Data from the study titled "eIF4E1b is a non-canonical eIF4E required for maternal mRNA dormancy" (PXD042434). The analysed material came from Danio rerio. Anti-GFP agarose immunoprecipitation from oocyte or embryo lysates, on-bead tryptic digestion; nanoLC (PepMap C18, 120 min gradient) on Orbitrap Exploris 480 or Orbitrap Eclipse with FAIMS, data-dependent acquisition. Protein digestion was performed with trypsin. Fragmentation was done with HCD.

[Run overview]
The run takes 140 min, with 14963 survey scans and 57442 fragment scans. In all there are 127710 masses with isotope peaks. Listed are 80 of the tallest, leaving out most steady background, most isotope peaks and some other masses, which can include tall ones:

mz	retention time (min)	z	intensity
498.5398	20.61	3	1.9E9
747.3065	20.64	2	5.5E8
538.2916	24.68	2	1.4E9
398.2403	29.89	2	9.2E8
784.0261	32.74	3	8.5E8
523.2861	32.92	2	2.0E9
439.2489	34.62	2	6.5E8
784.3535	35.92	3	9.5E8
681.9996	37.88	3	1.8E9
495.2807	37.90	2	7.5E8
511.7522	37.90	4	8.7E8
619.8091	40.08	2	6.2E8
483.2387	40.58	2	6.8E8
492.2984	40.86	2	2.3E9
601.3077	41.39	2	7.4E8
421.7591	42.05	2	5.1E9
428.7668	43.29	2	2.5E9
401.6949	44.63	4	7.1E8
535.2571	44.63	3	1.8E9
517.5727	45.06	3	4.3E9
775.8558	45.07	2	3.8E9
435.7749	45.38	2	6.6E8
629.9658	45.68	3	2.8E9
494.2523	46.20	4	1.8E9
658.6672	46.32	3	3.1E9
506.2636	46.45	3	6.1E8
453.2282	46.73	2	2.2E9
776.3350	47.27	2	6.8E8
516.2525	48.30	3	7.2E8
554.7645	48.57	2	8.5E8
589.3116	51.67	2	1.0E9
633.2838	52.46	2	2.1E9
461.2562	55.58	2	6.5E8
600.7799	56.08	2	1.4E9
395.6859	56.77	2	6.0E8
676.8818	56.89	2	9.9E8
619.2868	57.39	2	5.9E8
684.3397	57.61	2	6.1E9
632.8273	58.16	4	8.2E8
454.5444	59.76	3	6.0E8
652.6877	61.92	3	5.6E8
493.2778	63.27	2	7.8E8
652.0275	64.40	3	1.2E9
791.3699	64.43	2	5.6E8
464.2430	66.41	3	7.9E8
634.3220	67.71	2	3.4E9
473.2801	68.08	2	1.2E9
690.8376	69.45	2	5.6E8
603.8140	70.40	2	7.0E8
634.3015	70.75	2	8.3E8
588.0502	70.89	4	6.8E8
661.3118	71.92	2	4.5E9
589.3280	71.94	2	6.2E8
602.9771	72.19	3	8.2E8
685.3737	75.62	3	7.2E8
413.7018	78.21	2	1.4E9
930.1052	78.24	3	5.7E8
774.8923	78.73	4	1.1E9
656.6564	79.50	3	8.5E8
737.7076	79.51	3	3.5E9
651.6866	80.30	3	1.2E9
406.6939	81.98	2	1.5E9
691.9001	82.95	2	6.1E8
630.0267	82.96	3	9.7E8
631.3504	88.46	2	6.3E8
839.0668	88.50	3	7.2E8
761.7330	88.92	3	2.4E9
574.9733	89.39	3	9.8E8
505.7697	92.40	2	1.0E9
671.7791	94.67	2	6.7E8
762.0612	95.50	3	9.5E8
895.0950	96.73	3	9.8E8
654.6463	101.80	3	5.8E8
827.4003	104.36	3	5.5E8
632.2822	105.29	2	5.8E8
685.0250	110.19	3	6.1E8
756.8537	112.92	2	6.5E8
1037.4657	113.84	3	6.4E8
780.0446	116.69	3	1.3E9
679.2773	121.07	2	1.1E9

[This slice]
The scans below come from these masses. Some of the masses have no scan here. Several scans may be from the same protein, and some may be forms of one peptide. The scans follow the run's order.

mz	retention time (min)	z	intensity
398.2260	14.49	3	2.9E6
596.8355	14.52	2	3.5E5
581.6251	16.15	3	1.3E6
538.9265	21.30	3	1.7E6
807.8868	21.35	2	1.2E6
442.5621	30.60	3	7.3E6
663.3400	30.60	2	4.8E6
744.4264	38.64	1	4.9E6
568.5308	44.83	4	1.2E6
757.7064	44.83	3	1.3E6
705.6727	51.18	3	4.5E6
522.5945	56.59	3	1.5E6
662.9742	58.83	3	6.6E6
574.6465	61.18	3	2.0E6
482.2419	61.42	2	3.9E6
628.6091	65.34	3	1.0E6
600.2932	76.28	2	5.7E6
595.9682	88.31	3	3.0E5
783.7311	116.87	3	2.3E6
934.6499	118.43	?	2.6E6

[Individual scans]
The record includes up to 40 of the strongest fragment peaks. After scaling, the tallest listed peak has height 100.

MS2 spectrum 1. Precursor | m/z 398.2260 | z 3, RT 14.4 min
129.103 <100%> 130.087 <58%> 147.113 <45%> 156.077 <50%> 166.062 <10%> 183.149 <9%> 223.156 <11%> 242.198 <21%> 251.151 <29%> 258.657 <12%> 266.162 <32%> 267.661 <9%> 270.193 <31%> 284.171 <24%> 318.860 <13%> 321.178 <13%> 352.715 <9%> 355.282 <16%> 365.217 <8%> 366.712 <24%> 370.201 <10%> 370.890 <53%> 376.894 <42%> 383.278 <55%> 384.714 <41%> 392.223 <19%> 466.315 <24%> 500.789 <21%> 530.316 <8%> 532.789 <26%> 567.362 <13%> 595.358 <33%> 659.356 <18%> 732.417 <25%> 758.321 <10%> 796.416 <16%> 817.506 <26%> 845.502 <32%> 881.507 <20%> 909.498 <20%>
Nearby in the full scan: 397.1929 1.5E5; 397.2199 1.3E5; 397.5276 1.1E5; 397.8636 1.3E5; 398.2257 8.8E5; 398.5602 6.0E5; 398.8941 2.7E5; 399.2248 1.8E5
Plausible peptides:
1. RILM(ox)EHIHK: 99%
Protein: Large ribosomal subunit protein eL19 (rpl19, Q6P5L3)
Ion assignments:
y1-18 129.103
y1-17 130.087
b3 383.278
y1 147.113
p-64^3 376.894
b5-64 595.358
b7-64 845.502
y2-18 266.162
b2 270.193
b6-64 732.417
b4-64 466.315
y2 284.171
a2 242.198
b7 909.498
a7 881.507
p-18^3 392.223
b5 659.356
a3 355.282
b6 796.416
b5-18^2 321.178
y4^2 267.661
b4 530.316

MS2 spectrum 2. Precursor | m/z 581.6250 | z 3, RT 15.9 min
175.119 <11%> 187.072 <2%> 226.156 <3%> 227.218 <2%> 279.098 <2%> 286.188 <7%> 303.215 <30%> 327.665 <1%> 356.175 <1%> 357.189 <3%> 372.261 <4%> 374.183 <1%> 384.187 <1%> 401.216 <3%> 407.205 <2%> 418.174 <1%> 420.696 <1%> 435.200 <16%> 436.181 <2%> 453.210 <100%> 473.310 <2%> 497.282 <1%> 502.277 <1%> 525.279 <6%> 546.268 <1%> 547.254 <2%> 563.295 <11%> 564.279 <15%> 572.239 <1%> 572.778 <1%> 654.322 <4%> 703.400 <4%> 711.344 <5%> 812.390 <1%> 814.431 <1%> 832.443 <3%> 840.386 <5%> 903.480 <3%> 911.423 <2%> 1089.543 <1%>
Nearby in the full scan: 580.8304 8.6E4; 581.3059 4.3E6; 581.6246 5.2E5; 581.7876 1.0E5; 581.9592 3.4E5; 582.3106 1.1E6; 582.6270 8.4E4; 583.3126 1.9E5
Plausible peptides:
1. REAPAEGEAETETPKK: 99%
Protein: Nucleolar protein 58 (nop58, Q6P6X6)
Ion assignments:
b5 525.279
b7 711.344
b8 840.386
b6 654.322
y3 372.261
y6 703.400
y7 832.443
y8 903.480
b3 357.189
y4 473.310
b9 911.423
y7-18 814.431
y10 1089.543
a5 497.282
a8 812.390
b8^2 420.696
b6^2 327.665
b7^2 356.175

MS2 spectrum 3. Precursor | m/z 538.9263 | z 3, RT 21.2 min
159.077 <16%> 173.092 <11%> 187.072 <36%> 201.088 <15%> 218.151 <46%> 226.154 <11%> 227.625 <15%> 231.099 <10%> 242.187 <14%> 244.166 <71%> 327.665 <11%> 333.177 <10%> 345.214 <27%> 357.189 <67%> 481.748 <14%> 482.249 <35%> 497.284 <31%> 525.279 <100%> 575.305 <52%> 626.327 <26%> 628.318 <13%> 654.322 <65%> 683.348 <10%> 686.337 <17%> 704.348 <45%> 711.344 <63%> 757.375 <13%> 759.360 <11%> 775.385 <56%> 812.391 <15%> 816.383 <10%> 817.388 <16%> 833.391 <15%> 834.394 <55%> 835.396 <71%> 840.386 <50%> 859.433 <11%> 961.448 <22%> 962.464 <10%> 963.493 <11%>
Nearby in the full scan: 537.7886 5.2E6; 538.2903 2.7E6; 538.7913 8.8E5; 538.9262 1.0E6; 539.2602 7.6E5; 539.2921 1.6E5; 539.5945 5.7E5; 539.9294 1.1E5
Compared with scan 2, this peptide measures about 128.10 Da lighter. Shared peaks include scan 2's b3, b5, b6, b6^2, b7 and b8. Moved by the same mass: scan 2's y3 to 244.166 (y2 here), y4 to 345.214 (y3 here), y6 to 575.305 (y5 here), y7 to 704.348 (y6 here), y8 to 775.385 (y7 here).
Plausible peptides:
1. REAPAEGEAETETPK: 99%
Protein: Nucleolar protein 58 (nop58, Q6P6X6)
Ion assignments:
b5 525.279
y2 244.166
b3 357.189
b6 654.322
b7 711.344
y7 775.385
y5 575.305
b8 840.386
y6 704.348
internal EG 187.072
a5 497.284
y3 345.214
a6 626.327
y9 961.448
y6-18 686.337
internal EG-28 159.077
a8 812.391
b4^2 227.625
internal EA 201.088
y7-18 757.375
b6^2 327.665
y2-18 226.154
internal EA-28 173.092
internal ET 231.099
a7 683.348

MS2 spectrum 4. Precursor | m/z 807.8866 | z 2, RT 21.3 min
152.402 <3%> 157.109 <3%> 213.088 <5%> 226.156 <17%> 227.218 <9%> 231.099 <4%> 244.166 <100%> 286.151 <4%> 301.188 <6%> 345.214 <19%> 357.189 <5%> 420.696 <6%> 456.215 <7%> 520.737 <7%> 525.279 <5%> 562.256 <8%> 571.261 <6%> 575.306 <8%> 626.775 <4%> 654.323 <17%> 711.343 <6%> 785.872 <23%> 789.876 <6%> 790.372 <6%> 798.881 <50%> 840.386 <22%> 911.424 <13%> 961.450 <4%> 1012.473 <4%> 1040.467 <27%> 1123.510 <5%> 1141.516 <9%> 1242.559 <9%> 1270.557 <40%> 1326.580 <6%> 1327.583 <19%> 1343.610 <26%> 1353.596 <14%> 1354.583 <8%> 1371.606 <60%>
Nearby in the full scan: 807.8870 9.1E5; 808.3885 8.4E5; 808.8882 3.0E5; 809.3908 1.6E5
The same neutral mass as scan 3, in a different charge state and at about the same time. Recurring here: scan 3's b5, b6, b7, b8, y2, y3, y5 and y9.
Plausible peptides:
1. REAPAEGEAETETPK: 99%
Protein: Nucleolar protein 58 (nop58, Q6P6X6)
Ion assignments:
y2 244.166
b13 1371.606
p-18^2 798.881
b12 1270.557
b10 1040.467
a13 1343.610
b8 840.386
y3 345.214
y2-18 226.156
b6 654.323
b13-18 1353.596
b9 911.424
a12 1242.559
b11 1141.516
b11-18^2 562.256
b13-17 1354.583
y5 575.306
b10^2 520.737
b9^2 456.215
b11^2 571.261
b8^2 420.696
b7 711.343
b3 357.189
b11-18 1123.510
b5 525.279
internal ET-18 213.088
a10 1012.473
b12-18^2 626.775
internal ET 231.099
y9 961.450
b2 286.151

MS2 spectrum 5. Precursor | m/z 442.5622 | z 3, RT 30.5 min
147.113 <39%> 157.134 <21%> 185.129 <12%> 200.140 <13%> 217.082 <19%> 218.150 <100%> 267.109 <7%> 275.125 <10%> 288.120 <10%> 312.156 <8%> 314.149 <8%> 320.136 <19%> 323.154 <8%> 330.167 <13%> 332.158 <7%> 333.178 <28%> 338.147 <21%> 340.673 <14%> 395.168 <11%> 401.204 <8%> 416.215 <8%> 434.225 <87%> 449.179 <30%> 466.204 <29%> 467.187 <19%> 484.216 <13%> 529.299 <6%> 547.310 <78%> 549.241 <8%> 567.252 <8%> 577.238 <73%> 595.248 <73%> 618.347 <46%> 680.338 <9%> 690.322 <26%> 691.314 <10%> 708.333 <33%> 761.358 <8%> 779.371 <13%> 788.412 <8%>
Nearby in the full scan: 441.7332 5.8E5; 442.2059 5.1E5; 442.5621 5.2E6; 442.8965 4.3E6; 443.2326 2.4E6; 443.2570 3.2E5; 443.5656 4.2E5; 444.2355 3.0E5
Plausible peptides:
1. EAHEQLAITDAK: 99%
Protein: Nucleolar protein 58 (nop58, Q6P6X6)
Ion assignments:
y2 218.150
y4 434.225
y5 547.310
b5 595.248
b5-18 577.238
y6 618.347
y1 147.113
b6 708.333
b4-18 449.179
internal AHEQ 466.204
y3 333.178
b6-18 690.322
b3 338.147
internal LA-28 157.134
internal TD 217.082
b4 467.187
b3-18 320.136
b7 779.371
internal ITD 330.167
y2-18 200.140
internal LA 185.129
internal HEQ 395.168
internal TDA 288.120
a6 680.338
internal AITD 401.204
b7-18 761.358
y4-18 416.215
a5 567.252
internal ITD-18 312.156
internal HE 267.109
y5-18 529.299

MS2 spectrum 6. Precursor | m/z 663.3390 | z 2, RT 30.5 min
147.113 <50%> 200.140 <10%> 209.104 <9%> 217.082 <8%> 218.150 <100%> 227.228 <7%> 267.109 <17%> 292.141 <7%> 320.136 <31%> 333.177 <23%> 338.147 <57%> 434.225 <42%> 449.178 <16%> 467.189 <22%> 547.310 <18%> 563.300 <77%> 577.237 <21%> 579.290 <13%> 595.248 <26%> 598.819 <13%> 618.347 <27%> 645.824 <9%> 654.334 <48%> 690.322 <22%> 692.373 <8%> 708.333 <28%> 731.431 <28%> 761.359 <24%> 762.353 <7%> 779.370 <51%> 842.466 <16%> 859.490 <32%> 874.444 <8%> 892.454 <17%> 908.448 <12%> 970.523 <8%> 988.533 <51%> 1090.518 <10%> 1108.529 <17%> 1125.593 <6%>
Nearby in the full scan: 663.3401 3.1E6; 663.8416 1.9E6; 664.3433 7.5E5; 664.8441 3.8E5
The same neutral mass as scan 5, in a different charge state and at about the same time. The peaks in common include scan 5's b6, b7, y1, y2, y3, y4, y5 and y6.
Plausible peptides:
1. EAHEQLAITDAK: 99%
Protein: Nucleolar protein 58 (nop58, Q6P6X6)
Ion assignments:
y2 218.150
y10^2 563.300
b3 338.147
b7 779.370
y9 988.533
y1 147.113
p-18^2 654.334
y4 434.225
y8 859.490
b3-18 320.136
y7 731.431
b6 708.333
y6 618.347
b5 595.248
b7-18 761.359
y3 333.177
b4 467.189
b6-18 690.322
b5-18 577.237
y5 547.310
b8 892.454
internal HE 267.109
b10 1108.529
b4-18 449.178
y8-17 842.466
y11^2 598.819
y2-18 200.140
b10-18 1090.518
internal AH 209.104
internal TD 217.082
y9-18 970.523
b8-18 874.444
y10 1125.593

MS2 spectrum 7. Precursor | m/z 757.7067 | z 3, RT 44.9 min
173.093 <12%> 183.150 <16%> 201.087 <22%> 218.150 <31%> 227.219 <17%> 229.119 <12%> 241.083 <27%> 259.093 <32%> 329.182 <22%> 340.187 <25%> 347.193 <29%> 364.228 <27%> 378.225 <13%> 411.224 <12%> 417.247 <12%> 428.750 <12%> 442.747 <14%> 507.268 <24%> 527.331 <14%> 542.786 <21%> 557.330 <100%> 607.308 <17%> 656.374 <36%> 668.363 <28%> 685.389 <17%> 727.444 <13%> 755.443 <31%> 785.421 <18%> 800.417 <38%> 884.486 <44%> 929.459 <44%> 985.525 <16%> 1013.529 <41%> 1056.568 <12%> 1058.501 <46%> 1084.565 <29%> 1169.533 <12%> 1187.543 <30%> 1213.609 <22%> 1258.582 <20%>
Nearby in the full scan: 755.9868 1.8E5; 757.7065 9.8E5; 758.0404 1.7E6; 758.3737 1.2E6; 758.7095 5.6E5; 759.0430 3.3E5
Plausible peptides:
1. RKIEEVEEAEEEDQPIEAK: 99%
Protein: Nucleolar protein 58 (nop58, Q6P6X6)
Ion assignments:
y5 557.330
y9 1058.501
b7 884.486
y8 929.459
b8 1013.529
y7 800.417
b5 656.374
internal EE 259.093
y2 218.150
b6 755.443
y10 1187.543
y3 347.193
b9 1084.565
y6-17 668.363
internal EE-18 241.083
internal PIE 340.187
b8^2 507.268
y3-18 329.182
b10 1213.609
internal EA 201.087
b9^2 542.786
y11 1258.582
y6 685.389
b10^2 607.308
b4 527.331
b7^2 442.747
b6^2 378.225
a6 727.444
internal EV 229.119
internal EA-28 173.093
a9 1056.568
internal PIEA 411.224
y10-18 1169.533

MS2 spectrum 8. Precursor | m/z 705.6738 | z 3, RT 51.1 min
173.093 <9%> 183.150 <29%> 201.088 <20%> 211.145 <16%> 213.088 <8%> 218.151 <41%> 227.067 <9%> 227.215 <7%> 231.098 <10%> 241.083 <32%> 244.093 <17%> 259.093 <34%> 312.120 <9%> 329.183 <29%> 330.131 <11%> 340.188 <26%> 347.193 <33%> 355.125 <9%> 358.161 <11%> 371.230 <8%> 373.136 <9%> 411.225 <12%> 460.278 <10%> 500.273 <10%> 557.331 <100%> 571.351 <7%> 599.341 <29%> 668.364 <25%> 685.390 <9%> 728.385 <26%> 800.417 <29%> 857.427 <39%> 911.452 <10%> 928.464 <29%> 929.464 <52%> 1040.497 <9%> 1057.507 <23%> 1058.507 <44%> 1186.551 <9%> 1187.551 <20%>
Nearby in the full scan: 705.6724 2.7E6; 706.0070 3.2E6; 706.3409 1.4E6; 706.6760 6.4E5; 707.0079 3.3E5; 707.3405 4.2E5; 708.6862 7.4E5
Compared with scan 7, the neutral mass is about 156.10 Da lighter. Recurring here: that scan's y2, y3, y5, y6, y7, y8, y9 and y10. Shifted by that mass: that scan's b4 to 371.230 (b3 here), b5 to 500.273 (b4 here), b6 to 599.341 (b5 here), b7 to 728.385 (b6 here), b8 to 857.427 (b7 here).
Plausible peptides:
1. KIEEVEEAEEEDQPIEAK: 99%
Protein: Nucleolar protein 58 (nop58, Q6P6X6)
Ion assignments:
y5 557.331
y8 929.464
y9 1058.507
y2 218.151
b7 857.427
internal EE 259.093
y3 347.193
internal EE-18 241.083
y3-18 329.183
internal PI-28 183.150
b8 928.464
b5 599.341
y7 800.417
b6 728.385
internal PIE 340.188
y6-17 668.364
b9 1057.507
y10 1187.551
internal EA 201.088
internal DQ 244.093
internal PI 211.145
internal PIEA 411.225
internal EEV 358.161
internal EEA 330.131
internal EE-28 231.098
y4 460.278
b4 500.273
y6 685.390
b10 1186.551
internal EA-28 173.093
internal EDQ 373.136
internal EDQ-18 355.125
internal EEA-18 312.120
b3 371.230
a5 571.351

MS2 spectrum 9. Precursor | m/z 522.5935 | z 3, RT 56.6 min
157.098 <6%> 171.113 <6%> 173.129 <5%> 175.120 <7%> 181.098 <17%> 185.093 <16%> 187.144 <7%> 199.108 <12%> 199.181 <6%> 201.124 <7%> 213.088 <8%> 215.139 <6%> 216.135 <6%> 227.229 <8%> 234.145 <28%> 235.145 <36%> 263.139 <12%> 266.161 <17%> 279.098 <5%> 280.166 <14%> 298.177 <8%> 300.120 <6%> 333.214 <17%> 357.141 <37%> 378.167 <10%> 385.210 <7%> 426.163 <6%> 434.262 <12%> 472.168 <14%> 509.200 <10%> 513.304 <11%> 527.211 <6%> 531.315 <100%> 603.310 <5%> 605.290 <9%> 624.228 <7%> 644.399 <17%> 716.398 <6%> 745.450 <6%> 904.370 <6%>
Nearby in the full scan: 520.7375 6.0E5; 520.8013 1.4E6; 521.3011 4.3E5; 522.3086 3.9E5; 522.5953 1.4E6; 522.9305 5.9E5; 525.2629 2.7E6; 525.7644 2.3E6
Plausible peptides:
1. VYDPSGDSTLPTVSK: 99%
Protein: Nucleolar protein 58 (nop58, Q6P6X6)
Ion assignments:
y5 531.315
internal DPSG 357.141
a2 235.145
y2 234.145
y6 644.399
internal PT-18 181.098
y3 333.214
y5^2 266.161
internal PS 185.093
internal PTV-18 280.166
y4 434.262
internal PT 199.108
b2 263.139
y5-18 513.304
b3 378.167
internal PTV 298.177
internal DP 213.088
internal PTVS 385.210
internal TV 201.124
internal TL-28 187.144
internal PS-28 157.098
internal DPS 300.120
internal PT-28 171.113
y7 745.450
b9-18 904.370
y2-18 216.135
internal TL 215.139
internal TV-28 173.129
internal YD 279.098

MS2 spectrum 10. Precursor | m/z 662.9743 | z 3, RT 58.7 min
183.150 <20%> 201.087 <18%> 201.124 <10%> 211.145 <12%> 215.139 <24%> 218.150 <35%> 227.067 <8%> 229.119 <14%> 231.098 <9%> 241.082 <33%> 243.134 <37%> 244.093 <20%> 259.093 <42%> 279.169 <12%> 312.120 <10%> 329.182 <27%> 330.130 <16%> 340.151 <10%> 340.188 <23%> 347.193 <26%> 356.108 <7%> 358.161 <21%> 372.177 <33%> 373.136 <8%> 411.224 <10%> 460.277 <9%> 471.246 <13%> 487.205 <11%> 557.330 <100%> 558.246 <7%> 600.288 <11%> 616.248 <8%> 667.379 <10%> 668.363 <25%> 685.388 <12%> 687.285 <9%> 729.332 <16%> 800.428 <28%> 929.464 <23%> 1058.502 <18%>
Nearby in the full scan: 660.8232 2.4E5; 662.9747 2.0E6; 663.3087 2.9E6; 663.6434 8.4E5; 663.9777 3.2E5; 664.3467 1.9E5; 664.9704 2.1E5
Compared with scan 8, this peptide measures about 128.10 Da lighter. Recurring here: scan 8's y2, y3, y4, y5, y6, y8 and y9. Shifted by that mass: scan 8's b3 to 243.134 (b2 here), b4 to 372.177 (b3 here), b5 to 471.246 (b4 here), b6 to 600.288 (b5 here), b7 to 729.332 (b6 here).
Plausible peptides:
1. IEEVEEAEEEDQPIEAK: 99%
Protein: Nucleolar protein 58 (nop58, Q6P6X6)
Ion assignments:
y5 557.330
internal EE 259.093
b2 243.134
y2 218.150
internal EE-18 241.082
b3 372.177
y3-18 329.182
y3 347.193
y6-17 668.363
a2 215.139
internal PIE 340.188
y8 929.464
internal EEV 358.161
internal PI-28 183.150
internal DQ 244.093
internal EA 201.087
y9 1058.502
b6 729.332
internal EEA 330.130
internal EV 229.119
b4 471.246
internal PI 211.145
y6 685.388
y5^2 279.169
b5 600.288
internal EEVE 487.205
internal PIEA 411.224
y2-17 201.124
internal EEV-18 340.151
internal EEA-18 312.120
y6-18 667.379
internal EE-28 231.098
y4 460.277
internal EDQ 373.136

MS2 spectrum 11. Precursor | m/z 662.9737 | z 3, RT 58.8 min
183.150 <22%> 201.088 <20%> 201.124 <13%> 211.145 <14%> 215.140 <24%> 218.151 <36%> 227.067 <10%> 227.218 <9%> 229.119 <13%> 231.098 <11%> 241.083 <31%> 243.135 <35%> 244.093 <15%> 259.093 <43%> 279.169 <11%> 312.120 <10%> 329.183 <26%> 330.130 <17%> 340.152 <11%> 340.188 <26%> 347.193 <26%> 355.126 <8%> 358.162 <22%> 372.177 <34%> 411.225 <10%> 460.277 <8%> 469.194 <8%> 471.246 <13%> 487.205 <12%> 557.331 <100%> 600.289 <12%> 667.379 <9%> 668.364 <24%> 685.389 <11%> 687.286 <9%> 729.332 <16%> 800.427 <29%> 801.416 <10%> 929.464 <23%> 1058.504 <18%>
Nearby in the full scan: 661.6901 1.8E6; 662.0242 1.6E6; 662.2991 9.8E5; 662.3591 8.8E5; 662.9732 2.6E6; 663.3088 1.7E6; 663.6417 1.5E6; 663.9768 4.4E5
Same precursor as scan 10 and at about the same time. The peaks in common include scan 10's y2, y3, y4, y5, y5^2, y6, y8 and y9.
Plausible peptides:
1. IEEVEEAEEEDQPIEAK: 99%
Protein: Nucleolar protein 58 (nop58, Q6P6X6)
Ion assignments:
y5 557.331
internal EE 259.093
y2 218.151
b2 243.135
b3 372.177
internal EE-18 241.083
internal PIE 340.188
y3-18 329.183
y3 347.193
y6-17 668.364
a2 215.140
y8 929.464
internal EEV 358.162
internal PI-28 183.150
internal EA 201.088
y9 1058.504
internal EEA 330.130
b6 729.332
internal DQ 244.093
internal PI 211.145
internal EV 229.119
b4 471.246
y2-17 201.124
b5 600.289
internal EEVE 487.205
y6 685.389
y5^2 279.169
internal EE-28 231.098
internal EEV-18 340.152
internal EEA-18 312.120
internal PIEA 411.225
y6-18 667.379
y4 460.277

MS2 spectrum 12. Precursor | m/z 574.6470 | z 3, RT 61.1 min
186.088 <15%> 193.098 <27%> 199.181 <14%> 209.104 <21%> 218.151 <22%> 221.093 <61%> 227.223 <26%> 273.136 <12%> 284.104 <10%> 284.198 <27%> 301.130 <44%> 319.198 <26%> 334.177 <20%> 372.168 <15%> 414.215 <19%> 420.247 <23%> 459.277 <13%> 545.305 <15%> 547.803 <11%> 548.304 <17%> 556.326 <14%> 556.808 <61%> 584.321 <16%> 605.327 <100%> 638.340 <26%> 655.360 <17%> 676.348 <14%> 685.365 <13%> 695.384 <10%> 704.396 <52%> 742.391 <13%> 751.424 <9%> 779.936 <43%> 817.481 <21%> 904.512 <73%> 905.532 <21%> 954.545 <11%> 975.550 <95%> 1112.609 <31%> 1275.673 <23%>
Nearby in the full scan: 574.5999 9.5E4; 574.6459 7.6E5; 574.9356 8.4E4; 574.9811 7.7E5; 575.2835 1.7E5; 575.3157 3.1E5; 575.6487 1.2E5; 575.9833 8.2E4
Plausible peptides:
1. YGLIYHASLVGQTTAK: 99%
Protein: Nucleolar protein 58 (nop58, Q6P6X6)
Ion assignments:
y6 605.327
y10 975.550
y9 904.512
b2 221.093
y11^2 556.808
y7 704.396
internal YH 301.130
y15^2 779.936
y11 1112.609
a2 193.098
internal GLI 284.198
y12^2 638.340
y3 319.198
y12 1275.673
y4 420.247
y2 218.151
internal HA 209.104
y8 817.481
b3 334.177
internal IYH 414.215
y5 548.304
internal YHA 372.168
internal GQ 186.088
internal YH-28 273.136
y11-18^2 547.803
y14^2 751.424

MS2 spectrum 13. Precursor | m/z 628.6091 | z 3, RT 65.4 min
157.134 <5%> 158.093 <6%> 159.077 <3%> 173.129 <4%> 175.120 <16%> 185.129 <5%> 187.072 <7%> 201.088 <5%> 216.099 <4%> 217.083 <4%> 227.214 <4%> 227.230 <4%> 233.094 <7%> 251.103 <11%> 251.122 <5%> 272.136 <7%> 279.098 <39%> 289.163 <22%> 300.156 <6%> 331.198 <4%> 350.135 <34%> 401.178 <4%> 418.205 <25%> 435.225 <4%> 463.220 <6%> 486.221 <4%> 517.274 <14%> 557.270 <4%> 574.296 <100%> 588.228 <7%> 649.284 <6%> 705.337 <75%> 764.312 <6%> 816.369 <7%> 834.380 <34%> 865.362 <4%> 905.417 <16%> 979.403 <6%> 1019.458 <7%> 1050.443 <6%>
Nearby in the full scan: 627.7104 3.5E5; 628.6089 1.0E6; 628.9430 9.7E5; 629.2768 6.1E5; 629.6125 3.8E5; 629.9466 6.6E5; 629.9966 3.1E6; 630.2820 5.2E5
Plausible peptides:
1. YDALGEDTNAEMGVENR: 99%
Protein: Nucleolar protein 58 (nop58, Q6P6X6)
Ion assignments:
y5 574.296
y6 705.337
b2 279.098
b3 350.135
y7 834.380
y3 418.205
y2 289.163
y1 175.120
y8 905.417
y4 517.274
a2 251.103
y9 1019.458
internal DA 187.072
y2-17 272.136
y7-18 816.369
b4 463.220
b10 1050.443
y1-17 158.093
b9 979.403
b7 764.312
b6 649.284
internal DAL 300.156
internal AL-28 157.134
internal AE 201.088
internal AL 185.129
b8 865.362
internal TN 216.099
y3-17 401.178
internal DT 217.083
y5-17 557.270
a4 435.225
internal DA-28 159.077

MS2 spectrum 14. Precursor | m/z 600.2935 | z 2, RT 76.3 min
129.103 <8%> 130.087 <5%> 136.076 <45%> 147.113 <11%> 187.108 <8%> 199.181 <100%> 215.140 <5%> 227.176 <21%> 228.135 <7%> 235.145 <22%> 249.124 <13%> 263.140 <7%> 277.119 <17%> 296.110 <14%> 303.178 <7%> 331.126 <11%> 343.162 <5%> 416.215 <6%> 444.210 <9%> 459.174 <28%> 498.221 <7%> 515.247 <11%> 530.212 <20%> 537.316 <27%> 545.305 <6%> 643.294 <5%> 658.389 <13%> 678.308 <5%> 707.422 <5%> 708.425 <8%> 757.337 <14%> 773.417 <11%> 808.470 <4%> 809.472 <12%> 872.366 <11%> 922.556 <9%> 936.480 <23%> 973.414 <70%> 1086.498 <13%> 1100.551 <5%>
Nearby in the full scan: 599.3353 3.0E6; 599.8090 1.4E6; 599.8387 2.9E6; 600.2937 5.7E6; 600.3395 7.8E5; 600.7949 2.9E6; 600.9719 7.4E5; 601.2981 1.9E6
Plausible peptides:
1. IITDNLAYC[+45.9877]K: 90%
Protein: Nucleolar protein 58 (nop58, Q6P6X6)
Ion assignments:
a2 199.181
y8 973.414
imm Y 136.076
y3 459.174
b2 227.176
y4 530.212
y2 296.110
y6 757.337
y9 1086.498
y1 147.113
y7 872.366
internal TDN 331.126
internal ITDN 444.210
y1-18 129.103
internal NL 228.135
y5 643.294
internal IT 215.140
internal DNL 343.162
y1-17 130.087

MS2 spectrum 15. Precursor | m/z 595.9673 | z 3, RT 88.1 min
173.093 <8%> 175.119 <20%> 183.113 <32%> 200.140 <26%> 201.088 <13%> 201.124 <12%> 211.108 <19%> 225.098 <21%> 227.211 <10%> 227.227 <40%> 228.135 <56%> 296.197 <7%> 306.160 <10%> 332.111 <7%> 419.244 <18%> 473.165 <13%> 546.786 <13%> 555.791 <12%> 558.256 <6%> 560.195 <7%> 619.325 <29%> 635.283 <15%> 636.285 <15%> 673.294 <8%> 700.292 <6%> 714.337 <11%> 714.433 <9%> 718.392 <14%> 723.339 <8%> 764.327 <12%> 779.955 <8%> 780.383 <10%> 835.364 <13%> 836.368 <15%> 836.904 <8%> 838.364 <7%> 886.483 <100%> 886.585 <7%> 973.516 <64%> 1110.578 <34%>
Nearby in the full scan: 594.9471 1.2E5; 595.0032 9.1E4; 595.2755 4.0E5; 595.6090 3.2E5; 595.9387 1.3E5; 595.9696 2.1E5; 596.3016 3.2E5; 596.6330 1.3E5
Plausible peptides:
1. LNLSC[+45.9877]VHSPAVAELMR: 90%
Protein: Nucleolar protein 58 (nop58, Q6P6X6)
Ion assignments:
y8 886.483
y9 973.516
b2 228.135
y10 1110.578
internal LS-18 183.113
y5 619.325
a2 200.140
internal HS 225.098
y1 175.119
b2-17 211.108
y3 419.244
y6 718.392
internal AE 201.088
y10-18^2 546.786
internal SC[+45.9877]VH 473.165
y10^2 555.791
internal LS 201.124
y13-18^2 714.337
y2 306.160
internal AE-28 173.093
y13^2 723.339
y15^2 836.904

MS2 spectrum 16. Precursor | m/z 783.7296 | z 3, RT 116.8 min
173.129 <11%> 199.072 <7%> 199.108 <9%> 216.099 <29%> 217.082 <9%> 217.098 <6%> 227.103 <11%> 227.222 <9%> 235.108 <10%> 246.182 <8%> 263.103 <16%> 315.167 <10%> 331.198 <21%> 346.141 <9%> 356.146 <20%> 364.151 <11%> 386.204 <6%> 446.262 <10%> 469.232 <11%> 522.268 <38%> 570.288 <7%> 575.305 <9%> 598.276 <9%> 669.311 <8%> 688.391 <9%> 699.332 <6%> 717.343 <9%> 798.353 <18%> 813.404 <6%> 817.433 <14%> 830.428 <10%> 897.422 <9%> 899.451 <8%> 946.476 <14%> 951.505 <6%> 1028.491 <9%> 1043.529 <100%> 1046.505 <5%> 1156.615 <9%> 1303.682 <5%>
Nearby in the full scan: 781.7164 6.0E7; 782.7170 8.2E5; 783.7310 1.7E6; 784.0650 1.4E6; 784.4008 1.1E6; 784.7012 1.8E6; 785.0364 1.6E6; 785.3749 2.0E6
Plausible peptides:
1. TNVATTELSEFLPEEIEAEVK: 99%
Protein: Nucleolar protein 58 (nop58, Q6P6X6)
Ion assignments:
y9 1043.529
y9^2 522.268
b2 216.099
internal PEE 356.146
y7 817.433
y8 946.476
internal SEF 364.151
internal PE 227.103
internal LPEE 469.232
b3 315.167
y4 446.262
b8 830.428
internal PE-28 199.108
y10 1156.615
b7 717.343
internal SEF-18 346.141
internal PEEIE 598.276
y5 575.305
y6 688.391
b10-18 1028.491
internal SE 217.082
internal PEEIEA 669.311
y2 246.182
b9-18 899.451
b6-18 570.288
b2-17 199.072
b7-18 699.332
b8-17 813.404
b4 386.204
b10 1046.505
y11 1303.682

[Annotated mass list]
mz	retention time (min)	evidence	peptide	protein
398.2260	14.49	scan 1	RILM(ox)EHIHK	rpl19
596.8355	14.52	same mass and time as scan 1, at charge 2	RILM(ox)EHIHK	rpl19
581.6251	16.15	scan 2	REAPAEGEAETETPKK	nop58
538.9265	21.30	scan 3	REAPAEGEAETETPK	nop58
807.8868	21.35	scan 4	REAPAEGEAETETPK	nop58
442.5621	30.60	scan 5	EAHEQLAITDAK	nop58
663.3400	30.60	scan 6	EAHEQLAITDAK	nop58
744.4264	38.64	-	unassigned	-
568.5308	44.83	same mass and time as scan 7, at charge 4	RKIEEVEEAEEEDQPIEAK	nop58
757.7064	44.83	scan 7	RKIEEVEEAEEEDQPIEAK	nop58
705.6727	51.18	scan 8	KIEEVEEAEEEDQPIEAK	nop58
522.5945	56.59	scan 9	VYDPSGDSTLPTVSK	nop58
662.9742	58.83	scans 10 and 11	IEEVEEAEEEDQPIEAK	nop58
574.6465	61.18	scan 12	YGLIYHASLVGQTTAK	nop58
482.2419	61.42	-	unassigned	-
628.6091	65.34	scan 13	YDALGEDTNAEMGVENR	nop58
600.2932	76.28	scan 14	IITDNLAYC[+45.9877]K	nop58
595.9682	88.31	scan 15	LNLSC[+45.9877]VHSPAVAELMR	nop58
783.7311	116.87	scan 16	TNVATTELSEFLPEEIEAEVK	nop58
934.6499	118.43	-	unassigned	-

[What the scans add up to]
- Scans 2, 3, 4, 5, 6, 7, 8, 9, 10, 11, 12, 13, 14, 15 and 16: 12 peptides of Nucleolar protein 58 (nop58, Q6P6X6). These scans cover residues 83-94, 103-118, 198-207, 216-236, 339-354, 373-389, 428-442, 444-462 and 468-483 of its 553 residues.